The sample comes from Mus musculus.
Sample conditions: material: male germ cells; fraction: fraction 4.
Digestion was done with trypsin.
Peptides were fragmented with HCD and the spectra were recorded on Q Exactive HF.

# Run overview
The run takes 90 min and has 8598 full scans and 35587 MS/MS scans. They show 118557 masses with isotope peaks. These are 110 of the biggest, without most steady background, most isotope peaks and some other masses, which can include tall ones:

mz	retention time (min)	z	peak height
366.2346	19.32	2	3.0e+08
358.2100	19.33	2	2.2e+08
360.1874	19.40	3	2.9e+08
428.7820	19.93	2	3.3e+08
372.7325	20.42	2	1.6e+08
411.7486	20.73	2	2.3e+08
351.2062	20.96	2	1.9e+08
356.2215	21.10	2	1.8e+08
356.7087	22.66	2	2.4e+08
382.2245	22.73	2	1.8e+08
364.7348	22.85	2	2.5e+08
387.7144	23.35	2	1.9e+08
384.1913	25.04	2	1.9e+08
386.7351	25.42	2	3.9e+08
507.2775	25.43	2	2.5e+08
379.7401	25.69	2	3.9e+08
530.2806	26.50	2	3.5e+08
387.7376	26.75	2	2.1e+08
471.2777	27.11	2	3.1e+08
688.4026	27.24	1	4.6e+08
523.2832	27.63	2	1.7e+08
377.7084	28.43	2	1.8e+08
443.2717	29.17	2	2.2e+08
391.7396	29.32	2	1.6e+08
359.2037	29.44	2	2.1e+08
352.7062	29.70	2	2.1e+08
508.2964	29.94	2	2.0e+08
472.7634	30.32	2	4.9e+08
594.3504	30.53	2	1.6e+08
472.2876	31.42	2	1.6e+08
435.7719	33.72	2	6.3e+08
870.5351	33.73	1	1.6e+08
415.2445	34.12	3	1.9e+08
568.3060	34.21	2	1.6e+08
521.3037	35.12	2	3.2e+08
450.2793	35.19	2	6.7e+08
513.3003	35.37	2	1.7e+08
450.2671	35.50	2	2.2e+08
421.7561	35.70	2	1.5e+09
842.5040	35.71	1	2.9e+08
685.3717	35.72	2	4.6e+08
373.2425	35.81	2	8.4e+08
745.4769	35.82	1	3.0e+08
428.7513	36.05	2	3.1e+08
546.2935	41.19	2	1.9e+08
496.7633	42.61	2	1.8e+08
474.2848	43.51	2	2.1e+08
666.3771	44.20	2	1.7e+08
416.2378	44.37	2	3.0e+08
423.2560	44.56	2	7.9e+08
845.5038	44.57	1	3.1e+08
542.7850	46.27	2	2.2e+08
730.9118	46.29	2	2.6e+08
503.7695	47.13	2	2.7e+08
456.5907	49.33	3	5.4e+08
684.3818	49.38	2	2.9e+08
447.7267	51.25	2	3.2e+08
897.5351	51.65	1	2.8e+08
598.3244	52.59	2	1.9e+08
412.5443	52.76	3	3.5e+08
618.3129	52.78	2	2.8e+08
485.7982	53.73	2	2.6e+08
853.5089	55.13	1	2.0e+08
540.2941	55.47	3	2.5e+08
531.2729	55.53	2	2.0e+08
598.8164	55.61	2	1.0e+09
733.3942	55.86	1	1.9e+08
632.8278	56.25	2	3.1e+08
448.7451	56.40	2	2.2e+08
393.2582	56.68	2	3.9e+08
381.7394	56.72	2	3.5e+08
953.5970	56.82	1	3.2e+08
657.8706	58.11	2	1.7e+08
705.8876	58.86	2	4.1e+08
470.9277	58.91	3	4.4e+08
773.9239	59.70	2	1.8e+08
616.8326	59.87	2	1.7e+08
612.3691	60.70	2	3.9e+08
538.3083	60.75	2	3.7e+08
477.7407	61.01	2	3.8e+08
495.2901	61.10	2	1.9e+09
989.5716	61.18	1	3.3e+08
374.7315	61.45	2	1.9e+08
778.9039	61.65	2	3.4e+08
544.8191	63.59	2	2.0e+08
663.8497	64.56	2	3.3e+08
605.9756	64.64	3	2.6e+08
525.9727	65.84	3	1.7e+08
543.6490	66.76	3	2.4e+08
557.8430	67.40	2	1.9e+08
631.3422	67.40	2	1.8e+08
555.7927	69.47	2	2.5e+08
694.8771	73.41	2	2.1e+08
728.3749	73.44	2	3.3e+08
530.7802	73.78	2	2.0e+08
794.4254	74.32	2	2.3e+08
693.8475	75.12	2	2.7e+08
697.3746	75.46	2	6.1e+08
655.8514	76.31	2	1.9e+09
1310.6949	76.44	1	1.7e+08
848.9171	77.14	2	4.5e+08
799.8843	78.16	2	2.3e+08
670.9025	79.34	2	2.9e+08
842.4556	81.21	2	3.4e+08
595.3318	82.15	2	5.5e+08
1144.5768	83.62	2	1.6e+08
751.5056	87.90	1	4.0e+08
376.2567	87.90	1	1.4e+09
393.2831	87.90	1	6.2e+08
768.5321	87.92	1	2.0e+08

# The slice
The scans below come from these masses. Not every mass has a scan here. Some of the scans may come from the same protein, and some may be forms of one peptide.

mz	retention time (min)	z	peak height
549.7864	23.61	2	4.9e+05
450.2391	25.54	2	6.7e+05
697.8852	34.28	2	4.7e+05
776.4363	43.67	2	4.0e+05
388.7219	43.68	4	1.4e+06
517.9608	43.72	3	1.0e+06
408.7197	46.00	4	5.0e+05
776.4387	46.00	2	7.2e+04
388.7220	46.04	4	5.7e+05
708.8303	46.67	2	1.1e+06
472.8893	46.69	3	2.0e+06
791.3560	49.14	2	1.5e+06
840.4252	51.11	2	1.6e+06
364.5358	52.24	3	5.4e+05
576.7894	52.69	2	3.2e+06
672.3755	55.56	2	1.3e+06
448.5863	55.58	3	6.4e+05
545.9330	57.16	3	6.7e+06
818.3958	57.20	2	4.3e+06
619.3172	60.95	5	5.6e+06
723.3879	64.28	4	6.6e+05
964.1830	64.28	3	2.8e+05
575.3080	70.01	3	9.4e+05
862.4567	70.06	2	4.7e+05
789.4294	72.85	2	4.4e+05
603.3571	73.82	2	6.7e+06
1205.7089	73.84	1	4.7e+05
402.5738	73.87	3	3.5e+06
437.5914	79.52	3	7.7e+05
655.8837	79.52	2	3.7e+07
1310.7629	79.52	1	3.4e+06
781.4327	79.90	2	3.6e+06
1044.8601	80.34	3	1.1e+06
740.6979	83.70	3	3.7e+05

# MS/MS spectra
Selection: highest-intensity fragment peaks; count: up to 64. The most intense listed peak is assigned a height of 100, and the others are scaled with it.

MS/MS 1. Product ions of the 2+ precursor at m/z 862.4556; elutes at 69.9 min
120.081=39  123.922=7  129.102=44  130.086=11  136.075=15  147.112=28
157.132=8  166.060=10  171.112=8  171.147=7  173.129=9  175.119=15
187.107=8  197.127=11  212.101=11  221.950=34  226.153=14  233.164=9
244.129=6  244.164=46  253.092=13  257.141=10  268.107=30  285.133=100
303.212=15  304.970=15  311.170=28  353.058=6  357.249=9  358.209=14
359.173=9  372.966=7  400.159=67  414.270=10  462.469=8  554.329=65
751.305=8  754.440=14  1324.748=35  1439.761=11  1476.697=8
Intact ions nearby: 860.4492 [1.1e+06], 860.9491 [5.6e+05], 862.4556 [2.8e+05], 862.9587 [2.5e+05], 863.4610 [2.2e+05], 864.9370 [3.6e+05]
Fragment ions: imm F (120.081) | y1-H2O+ (129.102) | y1-NH3+ (130.086) | y1+ (147.112) | internal-VS (187.107) | internal-PV (197.127) | internal-PN (212.101) | y2-H2O+ (226.153) | y2+ (244.164) | internal-HD (253.092) | a2+ (257.141) | b2+ (285.133) | internal-PVN (311.170) | y3+ (358.209) | b3+ (400.159) | y5+ (554.329) | y7+ (754.440) | y12+ (1324.748) | y13+ (1439.761)
Suggested sequence: FHDPNFLVSIPVNPK
Est. probability: 99%
Alternatives: nothing close
Source protein: Tumor rejection antigen P815A (Trap1a, P19473)

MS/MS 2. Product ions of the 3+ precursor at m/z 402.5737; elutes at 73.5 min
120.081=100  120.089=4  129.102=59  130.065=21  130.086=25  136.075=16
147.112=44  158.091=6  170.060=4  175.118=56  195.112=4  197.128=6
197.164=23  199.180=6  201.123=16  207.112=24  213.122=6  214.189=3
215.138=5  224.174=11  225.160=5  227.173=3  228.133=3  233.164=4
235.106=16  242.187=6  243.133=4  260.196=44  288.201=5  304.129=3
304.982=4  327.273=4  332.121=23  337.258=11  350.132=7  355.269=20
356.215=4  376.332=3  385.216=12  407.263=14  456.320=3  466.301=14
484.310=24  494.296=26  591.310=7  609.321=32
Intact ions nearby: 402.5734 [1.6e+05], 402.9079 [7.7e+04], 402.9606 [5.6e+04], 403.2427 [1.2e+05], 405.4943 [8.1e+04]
Fragment ions: imm F (120.081) | y1-H2O+ (129.102) | y1-NH3+ (130.086) | y1+ (147.112) | internal-LL-CO (199.180) | internal-SF-CO (207.112) | a2+ (214.189) | internal-LE-CO (215.138) | b2-H2O+ (224.174) | b2-NH3+ (225.160) | internal-LL (227.173) | internal-SF (235.106) | b2+ (242.187) | internal-LE (243.133) | y2+ (260.196) | a3+ (327.273) | internal-DSF-H2O (332.121) | b3-H2O+ (337.258) | internal-DSF (350.132) | b3+ (355.269) | internal-LLE (356.215) | y3+ (407.263) | a4+ (456.320) | b4-H2O+ (466.301) | b4+ (484.310) | y4+ (494.296) | y5-H2O+ (591.310) | y5+ (609.321)
Suggested sequence: KLLELDSFLK
Est. probability: 99%
Alternatives: nothing close
Source protein: Proteasome activator complex subunit 3 (Psme3, P61290)

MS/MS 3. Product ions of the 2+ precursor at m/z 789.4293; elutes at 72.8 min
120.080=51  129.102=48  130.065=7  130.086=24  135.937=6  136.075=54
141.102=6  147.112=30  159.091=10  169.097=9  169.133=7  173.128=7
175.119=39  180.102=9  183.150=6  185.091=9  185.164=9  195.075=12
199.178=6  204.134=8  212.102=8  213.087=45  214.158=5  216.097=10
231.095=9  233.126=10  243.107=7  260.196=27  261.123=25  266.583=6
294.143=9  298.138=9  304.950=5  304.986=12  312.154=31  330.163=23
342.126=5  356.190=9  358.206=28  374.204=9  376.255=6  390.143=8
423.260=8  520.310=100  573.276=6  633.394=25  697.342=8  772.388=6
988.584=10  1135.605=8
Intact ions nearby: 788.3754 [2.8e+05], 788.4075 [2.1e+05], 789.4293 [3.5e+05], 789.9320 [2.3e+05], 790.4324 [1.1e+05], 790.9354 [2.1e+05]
Fragment ions: y1-H2O+ (129.102) | y1-NH3+ (130.086) | imm Y (136.075) | y1+ (147.112) | b2-H2O+ (213.087) | b2+ (231.095) | internal-PY-CO (233.126) | internal-NQ (243.107) | y2+ (260.196) | internal-PY (261.123) | b3-H2O+ (312.154) | b3+ (330.163) | internal-NQI (356.190) | internal-LPY (374.204) | internal-M[Oxidation]NQ (390.143) | y3+ (423.260) | y4+ (520.310) | y5+ (633.394) | y8+ (988.584) | y9+ (1135.605)
Suggested sequence: ETVIM[Oxidation]NQILPYIK
Est. probability: 99%
Alternatives: nothing close
Source protein: Serine/threonine-protein phosphatase 2A 65 kDa regulatory subunit A beta isoform (Ppp2r1b, Q7TNP2)

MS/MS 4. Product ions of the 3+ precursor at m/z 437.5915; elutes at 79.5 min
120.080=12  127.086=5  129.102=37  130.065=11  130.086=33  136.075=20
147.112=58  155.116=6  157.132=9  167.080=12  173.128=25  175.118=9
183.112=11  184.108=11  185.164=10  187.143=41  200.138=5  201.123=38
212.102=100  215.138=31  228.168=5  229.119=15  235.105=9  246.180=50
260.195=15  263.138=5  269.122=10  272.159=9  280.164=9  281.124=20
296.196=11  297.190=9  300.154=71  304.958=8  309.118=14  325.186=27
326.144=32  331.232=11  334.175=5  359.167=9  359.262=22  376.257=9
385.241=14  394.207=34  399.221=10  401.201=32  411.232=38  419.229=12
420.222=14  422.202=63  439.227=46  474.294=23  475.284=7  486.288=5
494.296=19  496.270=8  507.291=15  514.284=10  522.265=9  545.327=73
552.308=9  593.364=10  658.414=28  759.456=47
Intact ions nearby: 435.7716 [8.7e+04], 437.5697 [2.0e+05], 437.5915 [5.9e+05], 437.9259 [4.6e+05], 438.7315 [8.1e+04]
Fragment ions: y1-H2O+ (129.102) | y1-NH3+ (130.086) | y1+ (147.112) | a3+ (184.108) | internal-IT-CO (187.143) | internal-DI-CO (201.123) | b3+ (212.102) | internal-IT (215.138) | y2-H2O+ (228.168) | internal-DI (229.119) | y2+ (246.180) | internal-GPN (269.122) | internal-LAD (300.154) | b4-NH3+ (309.118) | internal-PNI (325.186) | b4+ (326.144) | y3+ (359.262) | internal-ADIV (399.221) | internal-TLAD (401.201) | a5+ (411.232) | b5-NH3+ (422.202) | b5+ (439.227) | y4+ (474.294) | y5+ (545.327) | b6+ (552.308) | y6+ (658.414) | y7+ (759.456)
Suggested sequence: GGPNIITLADIVK
Est. probability: 99%
Alternatives: nothing close
Source protein: Casein kinase II subunit alpha (Csnk2a1, Q60737)

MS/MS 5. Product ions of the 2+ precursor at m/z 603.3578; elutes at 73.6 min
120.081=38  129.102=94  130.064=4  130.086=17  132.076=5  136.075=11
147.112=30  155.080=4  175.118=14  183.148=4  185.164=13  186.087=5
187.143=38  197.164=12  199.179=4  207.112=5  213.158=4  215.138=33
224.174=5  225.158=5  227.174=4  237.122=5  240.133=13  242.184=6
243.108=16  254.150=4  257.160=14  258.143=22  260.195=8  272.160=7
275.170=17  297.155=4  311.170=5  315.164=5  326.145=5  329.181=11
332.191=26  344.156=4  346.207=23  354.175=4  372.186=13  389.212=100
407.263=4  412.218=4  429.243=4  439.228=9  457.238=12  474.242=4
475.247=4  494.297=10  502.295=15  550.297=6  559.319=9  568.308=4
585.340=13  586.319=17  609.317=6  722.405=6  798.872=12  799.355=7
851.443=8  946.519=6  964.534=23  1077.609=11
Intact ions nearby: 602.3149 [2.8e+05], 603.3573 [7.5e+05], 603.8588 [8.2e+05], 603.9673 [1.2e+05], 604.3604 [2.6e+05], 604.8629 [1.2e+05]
The same neutral mass as scan 2, at another charge and at about the same time. Recurring here: scan 2's b2+, y1+, y2+, y3+, y4+ and y5+.
Fragment ions: imm F (120.081) | y1-H2O+ (129.102) | y1-NH3+ (130.086) | y1+ (147.112) | b2-H2O+ (224.174) | b2-NH3+ (225.158) | b2+ (242.184) | y2+ (260.195) | y3+ (407.263) | y4+ (494.297) | y5+ (609.317) | y6+ (722.405) | y7+ (851.443) | b8+ (946.519) | y8+ (964.534) | y9+ (1077.609)
Suggested sequence: KLLELDSFLK
Est. probability: 99%
Alternatives: nothing close
Source protein: Proteasome activator complex subunit 3 (Psme3, P61290)

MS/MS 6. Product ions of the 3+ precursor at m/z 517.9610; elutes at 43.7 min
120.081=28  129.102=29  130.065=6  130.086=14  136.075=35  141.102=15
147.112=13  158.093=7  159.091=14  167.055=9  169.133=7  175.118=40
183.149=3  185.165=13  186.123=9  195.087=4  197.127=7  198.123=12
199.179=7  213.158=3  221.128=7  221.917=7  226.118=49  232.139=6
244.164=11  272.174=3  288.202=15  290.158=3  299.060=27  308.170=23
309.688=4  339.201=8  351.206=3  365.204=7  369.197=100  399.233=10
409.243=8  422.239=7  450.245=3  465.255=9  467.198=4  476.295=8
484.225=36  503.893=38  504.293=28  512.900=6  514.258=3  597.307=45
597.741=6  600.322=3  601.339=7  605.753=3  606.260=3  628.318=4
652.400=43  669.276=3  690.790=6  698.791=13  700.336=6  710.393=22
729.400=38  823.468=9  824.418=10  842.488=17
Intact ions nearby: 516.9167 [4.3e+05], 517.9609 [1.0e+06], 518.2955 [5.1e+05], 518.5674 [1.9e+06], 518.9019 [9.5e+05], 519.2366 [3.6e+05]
Fragment ions: y1-NH3+ (158.093) | internal-PV-CO (169.133) | y1+ (175.118) | internal-GH (195.087) | internal-PV (197.127) | internal-PQ-CO (198.123) | internal-PQ (226.118) | y2+ (232.139) | b3-H2O+ (290.158) | b3+ (308.170) | internal-PQI (339.201) | b7++ (365.204) | y3+ (369.197) | internal-PVPQ (422.239) | y4-NH3+ (467.198) | a5+ (476.295) | y4+ (484.225) | b5+ (504.293) | y5+ (597.307) | b6+ (601.339) | y6+ (710.393) | b7+ (729.400) | y7+ (823.468) | b8+ (842.488)
Suggested sequence: IGHPVPQIILN[Deamidated]HGR
Est. probability: 99%
Alternatives: nothing close
Source protein: Glomulin (Glmn, Q8BZM1)

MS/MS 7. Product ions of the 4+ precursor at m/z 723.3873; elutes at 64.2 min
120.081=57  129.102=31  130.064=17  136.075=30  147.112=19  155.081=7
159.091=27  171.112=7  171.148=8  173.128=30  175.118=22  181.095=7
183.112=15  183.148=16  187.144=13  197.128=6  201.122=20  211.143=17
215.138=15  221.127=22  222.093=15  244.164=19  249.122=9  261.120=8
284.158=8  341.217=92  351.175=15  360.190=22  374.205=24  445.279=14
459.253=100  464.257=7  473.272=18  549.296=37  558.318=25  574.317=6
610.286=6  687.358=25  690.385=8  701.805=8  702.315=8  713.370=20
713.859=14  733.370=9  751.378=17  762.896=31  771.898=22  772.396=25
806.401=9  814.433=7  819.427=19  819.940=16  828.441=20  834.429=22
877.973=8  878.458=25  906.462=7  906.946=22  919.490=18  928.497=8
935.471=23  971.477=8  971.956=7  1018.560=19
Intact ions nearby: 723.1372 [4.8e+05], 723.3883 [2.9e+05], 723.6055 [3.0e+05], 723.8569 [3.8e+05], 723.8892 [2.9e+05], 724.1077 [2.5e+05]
Fragment ions: imm F (120.081) | y1-H2O+ (129.102) | y1+ (147.112) | y2-NH3+ (201.122) | y5-H2O++ (221.127) | y5+ (459.253) | y6+ (558.318) | y7+ (687.358) | b14-H2O++ (762.896) | b14++ (771.898) | b14++ 13C (772.396) | b15-H2O++ (819.427) | b15++ (828.441) | y8+ (834.429) | b16++ (877.973) | b17-H2O++ (919.490) | b17++ (928.497) | y9+ (935.471)
Suggested sequence: KLQHVSTAPHLDQSIVTVTFEVPGSAK as its M+1 isotope
Est. probability: 90%
Alternatives: nothing close
Source protein: Zinc-regulated GTPase metalloprotein activator 1 (Zng1, Q8VEH6)

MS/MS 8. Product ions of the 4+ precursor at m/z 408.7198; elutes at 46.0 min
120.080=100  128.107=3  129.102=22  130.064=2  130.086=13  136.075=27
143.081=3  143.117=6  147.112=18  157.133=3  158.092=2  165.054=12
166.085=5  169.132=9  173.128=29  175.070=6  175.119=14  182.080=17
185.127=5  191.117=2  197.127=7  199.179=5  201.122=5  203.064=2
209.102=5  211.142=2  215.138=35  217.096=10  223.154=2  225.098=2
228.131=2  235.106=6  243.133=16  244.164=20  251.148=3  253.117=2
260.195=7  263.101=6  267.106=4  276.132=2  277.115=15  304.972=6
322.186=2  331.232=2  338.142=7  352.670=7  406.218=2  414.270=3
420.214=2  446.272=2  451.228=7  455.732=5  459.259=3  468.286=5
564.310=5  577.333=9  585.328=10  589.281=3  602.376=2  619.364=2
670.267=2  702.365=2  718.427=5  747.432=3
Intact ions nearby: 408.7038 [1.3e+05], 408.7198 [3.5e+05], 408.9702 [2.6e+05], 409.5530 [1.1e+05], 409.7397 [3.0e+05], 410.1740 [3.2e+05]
Fragment ions: imm F (120.080) | y1-H2O+ (129.102) | y1-NH3+ (130.086) | y1+ (147.112) | internal-IGG (228.131) | a2+ (235.106) | y2+ (260.195) | b2+ (263.101) | internal-IHA (322.186) | y3+ (331.232) | y4+ (468.286) | y11++ (585.328) | y6+ (718.427)
Suggested sequence: FDSIGGLSHHIHALK
Est. probability: 99%
Alternatives: nothing close
Source protein: ATPase family, AAA domain containing 2B (Atad2b, E9Q166)

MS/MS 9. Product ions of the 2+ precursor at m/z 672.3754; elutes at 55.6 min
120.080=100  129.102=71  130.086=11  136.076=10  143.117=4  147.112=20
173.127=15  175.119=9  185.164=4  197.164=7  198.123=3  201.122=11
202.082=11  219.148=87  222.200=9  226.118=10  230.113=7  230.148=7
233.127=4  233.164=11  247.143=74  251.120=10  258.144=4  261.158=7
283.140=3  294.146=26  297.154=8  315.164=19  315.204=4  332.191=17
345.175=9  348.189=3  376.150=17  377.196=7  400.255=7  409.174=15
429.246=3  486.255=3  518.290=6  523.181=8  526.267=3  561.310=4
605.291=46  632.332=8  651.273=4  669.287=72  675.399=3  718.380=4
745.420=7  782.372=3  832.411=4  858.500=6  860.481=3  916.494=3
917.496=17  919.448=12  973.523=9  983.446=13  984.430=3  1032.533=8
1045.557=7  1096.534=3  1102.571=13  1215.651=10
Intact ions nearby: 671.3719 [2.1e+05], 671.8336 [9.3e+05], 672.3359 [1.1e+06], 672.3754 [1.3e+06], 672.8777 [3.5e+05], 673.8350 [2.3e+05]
Fragment ions: y1-H2O+ (129.102) | y1-NH3+ (130.086) | y1+ (147.112) | y2-NH3+ (258.144) | y3-NH3+ (315.164) | y3+ (332.191) | b4+ (486.255) | y5+ (518.290) | y6+ (632.332) | y7+ (745.420) | y8+ (858.500) | y9+ (973.523) | y10+ (1102.571) | y11+ (1215.651)
Suggested sequence: KLEDLLNSVGQK
Est. probability: 90%
Alternatives: nothing close
Source protein: Cytoplasmic dynein 2 heavy chain 1 (Dync2h1, Q45VK7)
Probably mixed in: VFISNIPYDM[Oxidation]K, charge 2, m/z 671.83; its peaks: b2+ (247.143) | y2+ (294.146) | y3+ (409.174) | y5+ (669.287) | y6+ (782.372) | y8+ (983.446) | y9+ (1096.534)

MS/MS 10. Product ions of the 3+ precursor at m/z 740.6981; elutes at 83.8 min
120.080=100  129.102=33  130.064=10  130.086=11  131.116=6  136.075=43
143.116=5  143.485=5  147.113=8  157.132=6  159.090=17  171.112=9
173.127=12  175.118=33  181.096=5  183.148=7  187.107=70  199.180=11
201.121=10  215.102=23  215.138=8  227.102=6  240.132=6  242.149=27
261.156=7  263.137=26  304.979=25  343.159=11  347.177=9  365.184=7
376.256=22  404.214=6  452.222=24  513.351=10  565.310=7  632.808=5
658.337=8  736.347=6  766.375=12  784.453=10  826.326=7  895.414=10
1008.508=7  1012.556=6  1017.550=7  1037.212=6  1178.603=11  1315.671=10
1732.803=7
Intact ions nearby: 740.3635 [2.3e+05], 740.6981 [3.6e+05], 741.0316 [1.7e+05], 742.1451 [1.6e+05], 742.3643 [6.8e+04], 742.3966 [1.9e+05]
Fragment ions: imm F (120.080) | imm Y (136.075) | internal-GL-CO (143.116) | imm W (159.090) | internal-GL (171.112) | internal-SI-CO (173.127) | y1+ (175.118) | a2+ (187.107) | internal-SI (201.121) | b2+ (215.102) | b3+ (343.159) | y4+ (452.222) | y5+ (565.310) | y12++ (658.337) | y7+ (766.375) | y8+ (895.414) | y9+ (1008.508) | y11+ (1178.603) | y12+ (1315.671)
Suggested sequence: DVQWEFVHGLLENSIYGGR as its M+1 isotope
Est. probability: 99%
Alternatives: nothing close
Source protein: Cytoplasmic dynein 2 heavy chain 1 (Dync2h1, Q45VK7)

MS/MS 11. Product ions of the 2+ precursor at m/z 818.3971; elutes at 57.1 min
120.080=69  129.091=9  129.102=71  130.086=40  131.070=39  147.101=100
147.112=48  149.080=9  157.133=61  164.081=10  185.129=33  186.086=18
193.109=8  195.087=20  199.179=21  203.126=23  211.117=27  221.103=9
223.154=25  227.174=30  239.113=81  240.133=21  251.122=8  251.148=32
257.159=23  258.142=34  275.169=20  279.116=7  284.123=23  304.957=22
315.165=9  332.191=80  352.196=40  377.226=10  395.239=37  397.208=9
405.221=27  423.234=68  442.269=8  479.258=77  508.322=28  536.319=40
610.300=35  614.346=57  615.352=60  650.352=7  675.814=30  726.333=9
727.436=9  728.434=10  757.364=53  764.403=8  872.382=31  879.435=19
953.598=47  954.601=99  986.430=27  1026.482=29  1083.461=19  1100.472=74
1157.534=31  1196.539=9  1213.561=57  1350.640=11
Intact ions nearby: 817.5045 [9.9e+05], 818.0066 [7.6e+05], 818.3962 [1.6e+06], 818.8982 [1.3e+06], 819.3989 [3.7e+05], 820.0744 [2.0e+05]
Fragment ions: imm F (120.080) | y1-H2O+ (129.102) | y1-NH3+ (130.086) | y1+ (147.112) | a2+ (157.133) | b2+ (185.129) | internal-GQ (186.086) | internal-TH-CO (211.117) | internal-TH-H2O (221.103) | internal-HL-CO (223.154) | internal-TH (239.113) | internal-FM-CO (251.122) | internal-HL (251.148) | y2-H2O+ (257.159) | y2-NH3+ (258.142) | y2+ (275.169) | internal-FM (279.116) | y3-NH3+ (315.165) | y3+ (332.191) | internal-ITH (352.196) | a4+ (395.239) | b4-H2O+ (405.221) | b4+ (423.234) | y4+ (479.258) | a5+ (508.322) | b5+ (536.319) | y5+ (610.300) | b6+ (650.352) | y11++ (675.814) | y12++ (726.333) | y6+ (757.364) | b7+ (764.403) | y7+ (872.382) | b8+ (879.435) | y8+ (986.430) | b9+ (1026.482) | y9-NH3+ (1083.461) | y9+ (1100.472) | b10+ (1157.534) | y10-NH3+ (1196.539) | y10+ (1213.561) | y11+ (1350.640)
Suggested sequence: AITHLNNN[Deamidated]FMFGQK
Est. probability: 98%
Alternatives: nothing close
Source protein: Heterogeneous nuclear ribonucleoprotein L (Hnrnpl, Q8R081)

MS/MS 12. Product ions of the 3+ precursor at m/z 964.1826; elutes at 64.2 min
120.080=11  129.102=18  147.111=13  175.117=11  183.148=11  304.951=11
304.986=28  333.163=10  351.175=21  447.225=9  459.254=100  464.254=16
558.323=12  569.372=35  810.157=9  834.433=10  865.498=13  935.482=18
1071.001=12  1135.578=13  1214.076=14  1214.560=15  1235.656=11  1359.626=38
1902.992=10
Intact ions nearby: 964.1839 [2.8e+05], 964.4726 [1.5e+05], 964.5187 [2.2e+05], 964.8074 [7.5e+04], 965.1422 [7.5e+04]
Fragment ions: imm F (120.080) | y1-H2O+ (129.102) | y1+ (147.111) | y5+ (459.254) | y6+ (558.323) | y8+ (834.433) | b8+ (865.498) | y9+ (935.482) | y11+ (1135.578)
Suggested sequence: KLQHVSTAPHLDQSIVTVTFEVPGSAK as its M+1 isotope
Est. probability: 90%
Alternatives: nothing close
Source protein: Zinc-regulated GTPase metalloprotein activator 1 (Zng1, Q8VEH6)

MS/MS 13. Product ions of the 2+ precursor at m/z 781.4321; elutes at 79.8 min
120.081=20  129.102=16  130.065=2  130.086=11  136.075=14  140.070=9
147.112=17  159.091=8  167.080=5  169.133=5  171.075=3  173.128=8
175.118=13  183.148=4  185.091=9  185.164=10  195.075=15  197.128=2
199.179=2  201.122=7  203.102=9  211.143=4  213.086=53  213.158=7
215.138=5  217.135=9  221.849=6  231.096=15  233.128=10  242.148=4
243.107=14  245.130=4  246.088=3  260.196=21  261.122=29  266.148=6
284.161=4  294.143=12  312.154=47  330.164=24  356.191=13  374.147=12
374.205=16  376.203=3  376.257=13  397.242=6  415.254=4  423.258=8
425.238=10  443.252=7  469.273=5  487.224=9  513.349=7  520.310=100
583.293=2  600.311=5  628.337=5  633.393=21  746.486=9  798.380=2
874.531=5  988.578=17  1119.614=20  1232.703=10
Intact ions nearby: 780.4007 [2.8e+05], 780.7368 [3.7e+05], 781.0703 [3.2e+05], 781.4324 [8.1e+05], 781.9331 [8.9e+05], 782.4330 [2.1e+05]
Relative to scan 3, this peptide measures about 15.99 Da lighter. Recurring here: that scan's b2+, b3+, y1+, y2+, y3+, y4+, y5+ and y8+. Moved by the same mass: scan 3's y9+ to 1119.614.
Fragment ions: y1-H2O+ (129.102) | y1-NH3+ (130.086) | imm Y (136.075) | y1+ (147.112) | internal-TV-CO (173.128) | internal-LP-CO (183.148) | internal-VI-CO (185.164) | internal-TV (201.122) | a2+ (203.102) | internal-LP (211.143) | b2-H2O+ (213.086) | internal-VI (213.158) | internal-IM-CO (217.135) | b2+ (231.096) | internal-PY-CO (233.128) | internal-QI (242.148) | internal-NQ (243.107) | internal-IM (245.130) | internal-MN (246.088) | y2+ (260.196) | internal-PY (261.122) | b3-H2O+ (312.154) | b3+ (330.164) | internal-NQI (356.191) | internal-MNQ (374.147) | internal-LPY (374.205) | a4+ (415.254) | y3+ (423.258) | b4-H2O+ (425.238) | b4+ (443.252) | internal-NQIL (469.273) | y4+ (520.310) | y5+ (633.393) | b7-H2O+ (798.380) | y7+ (874.531) | y8+ (988.578) | y9+ (1119.614) | y10+ (1232.703)
Suggested sequence: ETVIMNQILPYIK
Est. probability: 99%
Alternatives: nothing close
Source protein: Serine/threonine-protein phosphatase 2A 65 kDa regulatory subunit A beta isoform (Ppp2r1b, Q7TNP2)

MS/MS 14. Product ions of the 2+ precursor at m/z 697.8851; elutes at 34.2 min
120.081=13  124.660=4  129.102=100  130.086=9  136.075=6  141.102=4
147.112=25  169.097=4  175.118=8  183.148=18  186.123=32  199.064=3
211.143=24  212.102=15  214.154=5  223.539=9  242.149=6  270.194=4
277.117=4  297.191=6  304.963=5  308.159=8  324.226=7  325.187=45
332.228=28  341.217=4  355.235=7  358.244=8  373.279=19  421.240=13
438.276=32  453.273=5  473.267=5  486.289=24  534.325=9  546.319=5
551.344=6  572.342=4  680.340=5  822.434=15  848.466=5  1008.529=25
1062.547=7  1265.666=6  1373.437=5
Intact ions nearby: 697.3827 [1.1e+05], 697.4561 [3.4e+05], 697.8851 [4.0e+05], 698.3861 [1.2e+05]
Fragment ions: imm F (120.081) | y1-H2O+ (129.102) | y1-NH3+ (130.086) | y1+ (147.112) | b2-NH3+ (169.097) | b2+ (186.123) | y3+ (332.228) | b5+ (473.267) | y5+ (546.319) | b6+ (572.342) | y7+ (822.434) | y9+ (1008.529) | b10+ (1062.547) | y12+ (1265.666)
Suggested sequence: KGSISVFEVDGKK as its M+1 isotope
Est. probability: 99%
Alternatives: nothing close
Source protein: Histone acetyltransferase KAT7 (Kat7, Q5SVQ0)

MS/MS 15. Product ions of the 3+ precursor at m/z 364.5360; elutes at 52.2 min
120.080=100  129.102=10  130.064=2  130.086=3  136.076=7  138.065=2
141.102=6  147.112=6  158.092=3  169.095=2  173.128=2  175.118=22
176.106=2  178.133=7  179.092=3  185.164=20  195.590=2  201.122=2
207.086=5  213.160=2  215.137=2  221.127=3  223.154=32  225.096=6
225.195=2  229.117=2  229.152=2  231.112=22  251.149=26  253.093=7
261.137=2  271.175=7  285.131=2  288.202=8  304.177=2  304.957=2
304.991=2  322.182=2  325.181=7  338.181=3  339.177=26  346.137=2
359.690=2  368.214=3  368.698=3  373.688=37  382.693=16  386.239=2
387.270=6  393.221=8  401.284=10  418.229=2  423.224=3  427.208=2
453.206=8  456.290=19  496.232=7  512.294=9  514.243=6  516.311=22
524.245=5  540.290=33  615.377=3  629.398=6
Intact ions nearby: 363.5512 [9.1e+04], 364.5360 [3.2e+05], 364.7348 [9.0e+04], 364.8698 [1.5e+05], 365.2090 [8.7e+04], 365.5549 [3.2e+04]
Fragment ions: imm F (120.080) | internal-VL-CO (185.164) | internal-HS-H2O (207.086) | internal-VL (213.160) | a2+ (223.154) | internal-HS (225.096) | y2+ (229.152) | b2+ (251.149) | internal-FH (285.131) | b3-H2O+ (304.177) | b3+ (322.182) | b6++ (339.177) | b7-H2O++ (373.688) | b7++ (382.693) | b4+ (393.221) | b8-H2O++ (423.224) | internal-AAFH (427.208) | a5+ (512.294) | b5+ (540.290)
Suggested sequence: HIAAFHSVLP
Est. probability: 99%
Alternatives: nothing close
Source protein: Protein SCO2 homolog, mitochondrial (Sco2, Q8VCL2)

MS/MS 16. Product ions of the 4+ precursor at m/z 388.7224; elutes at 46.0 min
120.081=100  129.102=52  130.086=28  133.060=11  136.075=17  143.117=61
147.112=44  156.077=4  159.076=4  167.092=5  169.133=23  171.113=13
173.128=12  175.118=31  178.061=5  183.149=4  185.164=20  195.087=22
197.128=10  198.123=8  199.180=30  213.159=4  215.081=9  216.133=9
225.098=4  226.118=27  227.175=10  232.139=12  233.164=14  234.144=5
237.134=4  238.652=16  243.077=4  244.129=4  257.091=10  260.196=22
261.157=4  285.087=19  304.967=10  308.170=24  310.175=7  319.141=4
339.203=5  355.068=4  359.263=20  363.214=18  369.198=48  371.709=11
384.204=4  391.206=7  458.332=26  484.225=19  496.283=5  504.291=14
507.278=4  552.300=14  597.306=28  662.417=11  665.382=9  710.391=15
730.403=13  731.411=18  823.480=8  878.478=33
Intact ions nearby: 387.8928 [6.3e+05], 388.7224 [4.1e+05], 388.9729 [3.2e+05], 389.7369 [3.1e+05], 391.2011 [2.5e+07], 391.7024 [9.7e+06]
The same neutral mass as scan 6, in a different charge state, but 2 min later. Shared peaks include scan 6's b5+, y1+, y2+, y3+, y4+, y5+, y6+ and y7+.
Fragment ions: a2+ (143.117) | b2+ (171.113) | y1+ (175.118) | y2+ (232.139) | b3+ (308.170) | internal-PQI (339.203) | y3+ (369.198) | internal-GHPV (391.206) | y4+ (484.225) | b5+ (504.291) | y5+ (597.306) | y6+ (710.391) | y7+ (823.480)
Suggested sequence: IGHPVPQIILN[Deamidated]HGR
Est. probability: 99%
Alternatives: nothing close
Source protein: Glomulin (Glmn, Q8BZM1)

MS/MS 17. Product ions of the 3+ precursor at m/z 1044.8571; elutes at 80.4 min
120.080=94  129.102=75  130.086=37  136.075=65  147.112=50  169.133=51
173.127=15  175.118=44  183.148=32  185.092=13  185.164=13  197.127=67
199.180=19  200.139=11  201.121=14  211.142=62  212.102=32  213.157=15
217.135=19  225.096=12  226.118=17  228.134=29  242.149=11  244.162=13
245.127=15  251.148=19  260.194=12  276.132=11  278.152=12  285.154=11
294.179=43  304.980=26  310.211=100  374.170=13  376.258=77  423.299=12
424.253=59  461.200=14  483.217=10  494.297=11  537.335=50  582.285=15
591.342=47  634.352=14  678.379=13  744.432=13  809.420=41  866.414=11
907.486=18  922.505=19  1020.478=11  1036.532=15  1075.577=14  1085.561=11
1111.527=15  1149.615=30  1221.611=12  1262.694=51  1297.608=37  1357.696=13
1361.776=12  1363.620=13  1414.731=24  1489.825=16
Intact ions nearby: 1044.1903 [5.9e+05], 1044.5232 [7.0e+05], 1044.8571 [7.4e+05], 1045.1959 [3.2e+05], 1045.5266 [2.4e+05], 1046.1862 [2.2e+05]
Fragment ions: imm F (120.080) | y1-H2O+ (129.102) | y1-NH3+ (130.086) | imm Y (136.075) | y1+ (147.112) | a2+ (183.148) | b2+ (211.142) | y2+ (294.179) | b3+ (310.211) | internal-PFE (374.170) | b4+ (423.299) | internal-PVLN (424.253) | internal-PFES (461.200) | y4+ (494.297) | b5+ (537.335) | y5+ (591.342) | y6+ (678.379) | b18++ (1020.478) | y23++ (1297.608) | y12+ (1357.696)
Suggested sequence: IPVLNPFESPSDYSNLHEQTLASPSIFK as its M+2 isotope
Est. probability: 85%
Alternatives: another sequence or form [15%]
Source protein: Protein aurora borealis (Bora, Q8BS90)

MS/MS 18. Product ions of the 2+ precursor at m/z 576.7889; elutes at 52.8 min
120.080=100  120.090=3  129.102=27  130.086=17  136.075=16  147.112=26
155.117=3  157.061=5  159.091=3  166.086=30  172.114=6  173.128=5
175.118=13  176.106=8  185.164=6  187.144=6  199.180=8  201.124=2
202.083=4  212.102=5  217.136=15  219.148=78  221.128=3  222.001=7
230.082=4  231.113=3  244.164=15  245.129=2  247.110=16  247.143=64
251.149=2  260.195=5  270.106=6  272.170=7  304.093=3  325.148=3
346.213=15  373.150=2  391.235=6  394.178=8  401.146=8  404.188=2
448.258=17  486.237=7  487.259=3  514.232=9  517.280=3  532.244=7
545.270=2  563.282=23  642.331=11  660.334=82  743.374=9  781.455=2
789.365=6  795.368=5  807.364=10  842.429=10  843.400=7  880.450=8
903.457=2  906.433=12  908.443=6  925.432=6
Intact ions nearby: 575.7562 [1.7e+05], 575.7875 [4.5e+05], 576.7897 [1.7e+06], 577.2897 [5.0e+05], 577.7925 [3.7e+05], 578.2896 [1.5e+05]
Fragment ions: imm F (120.080) | y1-H2O+ (129.102) | y1-NH3+ (130.086) | y1+ (147.112) | internal-ML-CO (217.136) | a2+ (219.148) | internal-ML (245.129) | internal-VM[Oxidation] (247.110) | b2+ (247.143) | y2+ (260.195) | internal-PN[Deamidated]G (270.106) | internal-N[Deamidated]GM (304.093) | b3+ (346.213) | y3+ (391.235) | internal-FVM[Oxidation] (394.178) | internal-PN[Deamidated]GM (401.146) | y7++ (404.188) | y4+ (448.258) | internal-PN[Deamidated]GML (514.232) | y5+ (563.282) | y6+ (660.334) | y7-CH4SO+ (743.374) | y7+ (807.364) | y8+ (906.433)
Suggested sequence: VFVM[Oxidation]PN[Deamidated]GMLK
Est. probability: 99%
Alternatives: nothing close
Source protein: Proteasome activator complex subunit 3 (Psme3, P61290)

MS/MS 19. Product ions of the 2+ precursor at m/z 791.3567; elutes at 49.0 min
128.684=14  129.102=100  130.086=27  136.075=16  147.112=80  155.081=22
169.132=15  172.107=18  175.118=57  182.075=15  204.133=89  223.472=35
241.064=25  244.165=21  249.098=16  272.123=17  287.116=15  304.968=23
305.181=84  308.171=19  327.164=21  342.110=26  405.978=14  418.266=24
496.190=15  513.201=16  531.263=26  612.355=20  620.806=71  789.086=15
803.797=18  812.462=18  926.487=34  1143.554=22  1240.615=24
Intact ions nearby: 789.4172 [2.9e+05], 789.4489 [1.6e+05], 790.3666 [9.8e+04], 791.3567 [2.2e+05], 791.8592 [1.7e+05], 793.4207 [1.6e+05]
Fragment ions: y1-H2O+ (129.102) | y1-NH3+ (130.086) | y1+ (147.112) | internal-PG (155.081) | y2+ (204.133) | b2+ (241.064) | y3+ (305.181) | internal-LGH (308.171) | b3+ (342.110) | y4+ (418.266) | b5+ (496.190) | y12++ (620.806) | y8+ (812.462) | y11+ (1143.554) | y12+ (1240.615)
Suggested sequence: C[Pyro-carbamidomethyl]PTPGC[Carbamidomethyl]NSLGHLTGK
Est. probability: 75%
Alternatives: another sequence or form [25%]
Source protein: Histone acetyltransferase KAT7 (Kat7, Q5SVQ0), if the peptide is right

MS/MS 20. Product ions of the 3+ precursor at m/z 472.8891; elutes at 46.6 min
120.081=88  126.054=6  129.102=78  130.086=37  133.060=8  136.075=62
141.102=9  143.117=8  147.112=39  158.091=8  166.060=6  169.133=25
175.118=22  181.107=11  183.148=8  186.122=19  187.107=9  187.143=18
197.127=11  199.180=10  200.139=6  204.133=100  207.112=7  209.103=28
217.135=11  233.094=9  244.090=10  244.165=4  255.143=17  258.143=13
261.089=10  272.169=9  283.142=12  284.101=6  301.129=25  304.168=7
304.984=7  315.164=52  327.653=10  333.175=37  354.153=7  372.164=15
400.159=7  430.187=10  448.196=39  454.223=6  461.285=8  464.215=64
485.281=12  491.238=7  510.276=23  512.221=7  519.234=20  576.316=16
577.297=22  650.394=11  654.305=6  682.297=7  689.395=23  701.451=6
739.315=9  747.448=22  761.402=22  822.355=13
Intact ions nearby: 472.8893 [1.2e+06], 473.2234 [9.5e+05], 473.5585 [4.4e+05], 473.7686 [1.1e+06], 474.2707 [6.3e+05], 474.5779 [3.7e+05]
Fragment ions: imm F (120.081) | y1-H2O+ (129.102) | y1-NH3+ (130.086) | imm Y (136.075) | y1+ (147.112) | internal-HA-CO (181.107) | y2-H2O+ (186.122) | y2-NH3+ (187.107) | y2+ (204.133) | internal-HA (209.103) | internal-ME-CO (233.094) | internal-ME (261.089) | a2+ (283.142) | internal-YH (301.129) | y3-H2O+ (315.164) | y3+ (333.175) | internal-YHA (372.164) | b3-H2O+ (430.187) | b3+ (448.196) | y4+ (464.215) | a4+ (491.238) | b4+ (519.234) | y5+ (577.297) | a5+ (654.305) | b5+ (682.297) | b6+ (739.315) | b7-H2O+ (822.355)
Suggested sequence: FYHAYGTLMEGK
Est. probability: 99%
Alternatives: nothing close
Source protein: Tetratricopeptide repeat protein 21B (Ttc21b, Q0HA38)

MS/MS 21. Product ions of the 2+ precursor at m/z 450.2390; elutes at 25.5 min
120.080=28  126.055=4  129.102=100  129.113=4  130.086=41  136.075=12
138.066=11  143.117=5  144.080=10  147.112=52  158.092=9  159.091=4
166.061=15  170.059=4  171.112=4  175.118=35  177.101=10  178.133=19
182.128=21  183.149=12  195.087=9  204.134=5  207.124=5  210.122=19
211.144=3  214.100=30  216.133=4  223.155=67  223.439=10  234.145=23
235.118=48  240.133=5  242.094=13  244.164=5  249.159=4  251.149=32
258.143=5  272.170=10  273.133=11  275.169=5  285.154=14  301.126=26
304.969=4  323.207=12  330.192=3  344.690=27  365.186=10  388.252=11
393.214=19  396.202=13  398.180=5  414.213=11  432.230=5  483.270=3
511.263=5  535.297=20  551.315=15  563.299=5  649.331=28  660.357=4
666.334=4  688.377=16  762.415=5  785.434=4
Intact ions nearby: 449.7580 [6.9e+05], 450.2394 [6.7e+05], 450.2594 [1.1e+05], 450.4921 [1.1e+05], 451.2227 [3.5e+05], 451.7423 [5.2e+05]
Fragment ions: y1-H2O+ (129.102) | y1-NH3+ (130.086) | y1+ (147.112) | y2-H2O+ (216.133) | a2+ (223.155) | y2+ (234.145) | b2+ (251.149) | internal-GLN (285.154) | y3+ (365.186) | b5+ (535.297) | y6+ (649.331) | b6+ (666.334) | y7+ (762.415)
Suggested sequence: HIGLNMSK
Est. probability: 98%
Alternatives: nothing close
Source protein: Glomulin (Glmn, Q8BZM1)

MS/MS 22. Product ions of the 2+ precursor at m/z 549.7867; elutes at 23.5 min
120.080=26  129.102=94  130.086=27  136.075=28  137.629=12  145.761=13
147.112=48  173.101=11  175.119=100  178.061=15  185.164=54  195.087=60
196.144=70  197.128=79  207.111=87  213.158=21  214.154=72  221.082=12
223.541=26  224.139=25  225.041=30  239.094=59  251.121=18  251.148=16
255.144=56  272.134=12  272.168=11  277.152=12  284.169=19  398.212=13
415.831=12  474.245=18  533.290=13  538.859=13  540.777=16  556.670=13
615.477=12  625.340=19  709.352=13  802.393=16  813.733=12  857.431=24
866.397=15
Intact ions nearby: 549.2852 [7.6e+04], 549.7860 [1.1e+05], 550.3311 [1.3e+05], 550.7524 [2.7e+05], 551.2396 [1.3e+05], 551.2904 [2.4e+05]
Fragment ions: y1-H2O+ (129.102) | y1-NH3+ (130.086) | y1+ (147.112) | a2+ (214.154) | b2-H2O+ (224.139) | y2+ (284.169) | y3+ (398.212) | b4+ (474.245) | p-H2O++ (540.777) | y5+ (625.340) | y6-NH3+ (709.352) | y7+ (857.431)
Suggested sequence: QLMTNLNHK
Est. probability: 99%
Alternatives: nothing close
Source protein: RILP-like protein 1 (Rilpl1, Q9JJC6)

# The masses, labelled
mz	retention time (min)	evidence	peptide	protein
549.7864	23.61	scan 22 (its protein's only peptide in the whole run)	QLMTNLNHK	Rilpl1 (rests on one peptide)
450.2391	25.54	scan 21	HIGLNMSK	Glmn
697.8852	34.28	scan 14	KGSISVFEVDGKK as its M+1 isotope	Kat7
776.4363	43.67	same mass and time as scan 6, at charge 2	IGHPVPQIILN[Deamidated]HGR	Glmn
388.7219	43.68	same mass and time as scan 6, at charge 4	IGHPVPQIILN[Deamidated]HGR	Glmn
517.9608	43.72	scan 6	IGHPVPQIILN[Deamidated]HGR	Glmn
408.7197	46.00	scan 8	FDSIGGLSHHIHALK	Atad2b
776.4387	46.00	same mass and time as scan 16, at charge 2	IGHPVPQIILN[Deamidated]HGR	Glmn
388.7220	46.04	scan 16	IGHPVPQIILN[Deamidated]HGR	Glmn
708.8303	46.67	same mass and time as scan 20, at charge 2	FYHAYGTLMEGK	Ttc21b
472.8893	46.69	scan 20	FYHAYGTLMEGK	Ttc21b
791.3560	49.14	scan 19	C[Pyro-carbamidomethyl]PTPGC[Carbamidomethyl]NSLGHLTGK (uncertain)	Kat7, if the peptide is right
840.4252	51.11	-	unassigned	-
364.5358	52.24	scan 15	HIAAFHSVLP	Sco2
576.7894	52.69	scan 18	VFVM[Oxidation]PN[Deamidated]GMLK	Psme3
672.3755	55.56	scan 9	KLEDLLNSVGQK	Dync2h1
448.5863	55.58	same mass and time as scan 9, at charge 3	KLEDLLNSVGQK	Dync2h1
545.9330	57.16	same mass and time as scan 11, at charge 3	AITHLNNN[Deamidated]FMFGQK	Hnrnpl
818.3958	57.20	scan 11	AITHLNNN[Deamidated]FMFGQK	Hnrnpl
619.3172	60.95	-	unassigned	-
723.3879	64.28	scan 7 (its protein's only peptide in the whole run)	KLQHVSTAPHLDQSIVTVTFEVPGSAK as its M+1 isotope	Zng1 (rests on one peptide)
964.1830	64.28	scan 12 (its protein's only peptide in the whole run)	KLQHVSTAPHLDQSIVTVTFEVPGSAK as its M+1 isotope	Zng1 (rests on one peptide)
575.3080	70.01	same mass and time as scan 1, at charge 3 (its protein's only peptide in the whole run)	FHDPNFLVSIPVNPK	Trap1a (rests on one peptide)
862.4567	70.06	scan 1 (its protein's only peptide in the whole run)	FHDPNFLVSIPVNPK	Trap1a (rests on one peptide)
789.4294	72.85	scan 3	ETVIM[Oxidation]NQILPYIK	Ppp2r1b
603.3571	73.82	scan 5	KLLELDSFLK	Psme3
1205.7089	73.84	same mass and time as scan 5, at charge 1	KLLELDSFLK	Psme3
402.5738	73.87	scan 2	KLLELDSFLK	Psme3
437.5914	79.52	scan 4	GGPNIITLADIVK	Csnk2a1
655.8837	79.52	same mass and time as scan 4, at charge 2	GGPNIITLADIVK	Csnk2a1
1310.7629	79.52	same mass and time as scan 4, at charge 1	GGPNIITLADIVK	Csnk2a1
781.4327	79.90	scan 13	ETVIMNQILPYIK	Ppp2r1b
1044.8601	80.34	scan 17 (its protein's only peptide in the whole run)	IPVLNPFESPSDYSNLHEQTLASPSIFK as its M+2 isotope	Bora (rests on one peptide)
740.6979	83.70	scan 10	DVQWEFVHGLLENSIYGGR as its M+1 isotope	Dync2h1

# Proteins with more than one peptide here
- Scans 2, 5 and 18: 2 peptides of Proteasome activator complex subunit 3 (Psme3, P61290). These scans cover residues 37-46 and 101-110 of its 254 residues.
- Scans 6, 16 and 21: 2 peptides of Glomulin (Glmn, Q8BZM1). These scans cover residues 250-263 and 508-515 of its 596 residues.
- Scans 9 and 10: 2 peptides of Cytoplasmic dynein 2 heavy chain 1 (Dync2h1, Q45VK7). These scans cover residues 3128-3139 and 3911-3929 of its 4306 residues.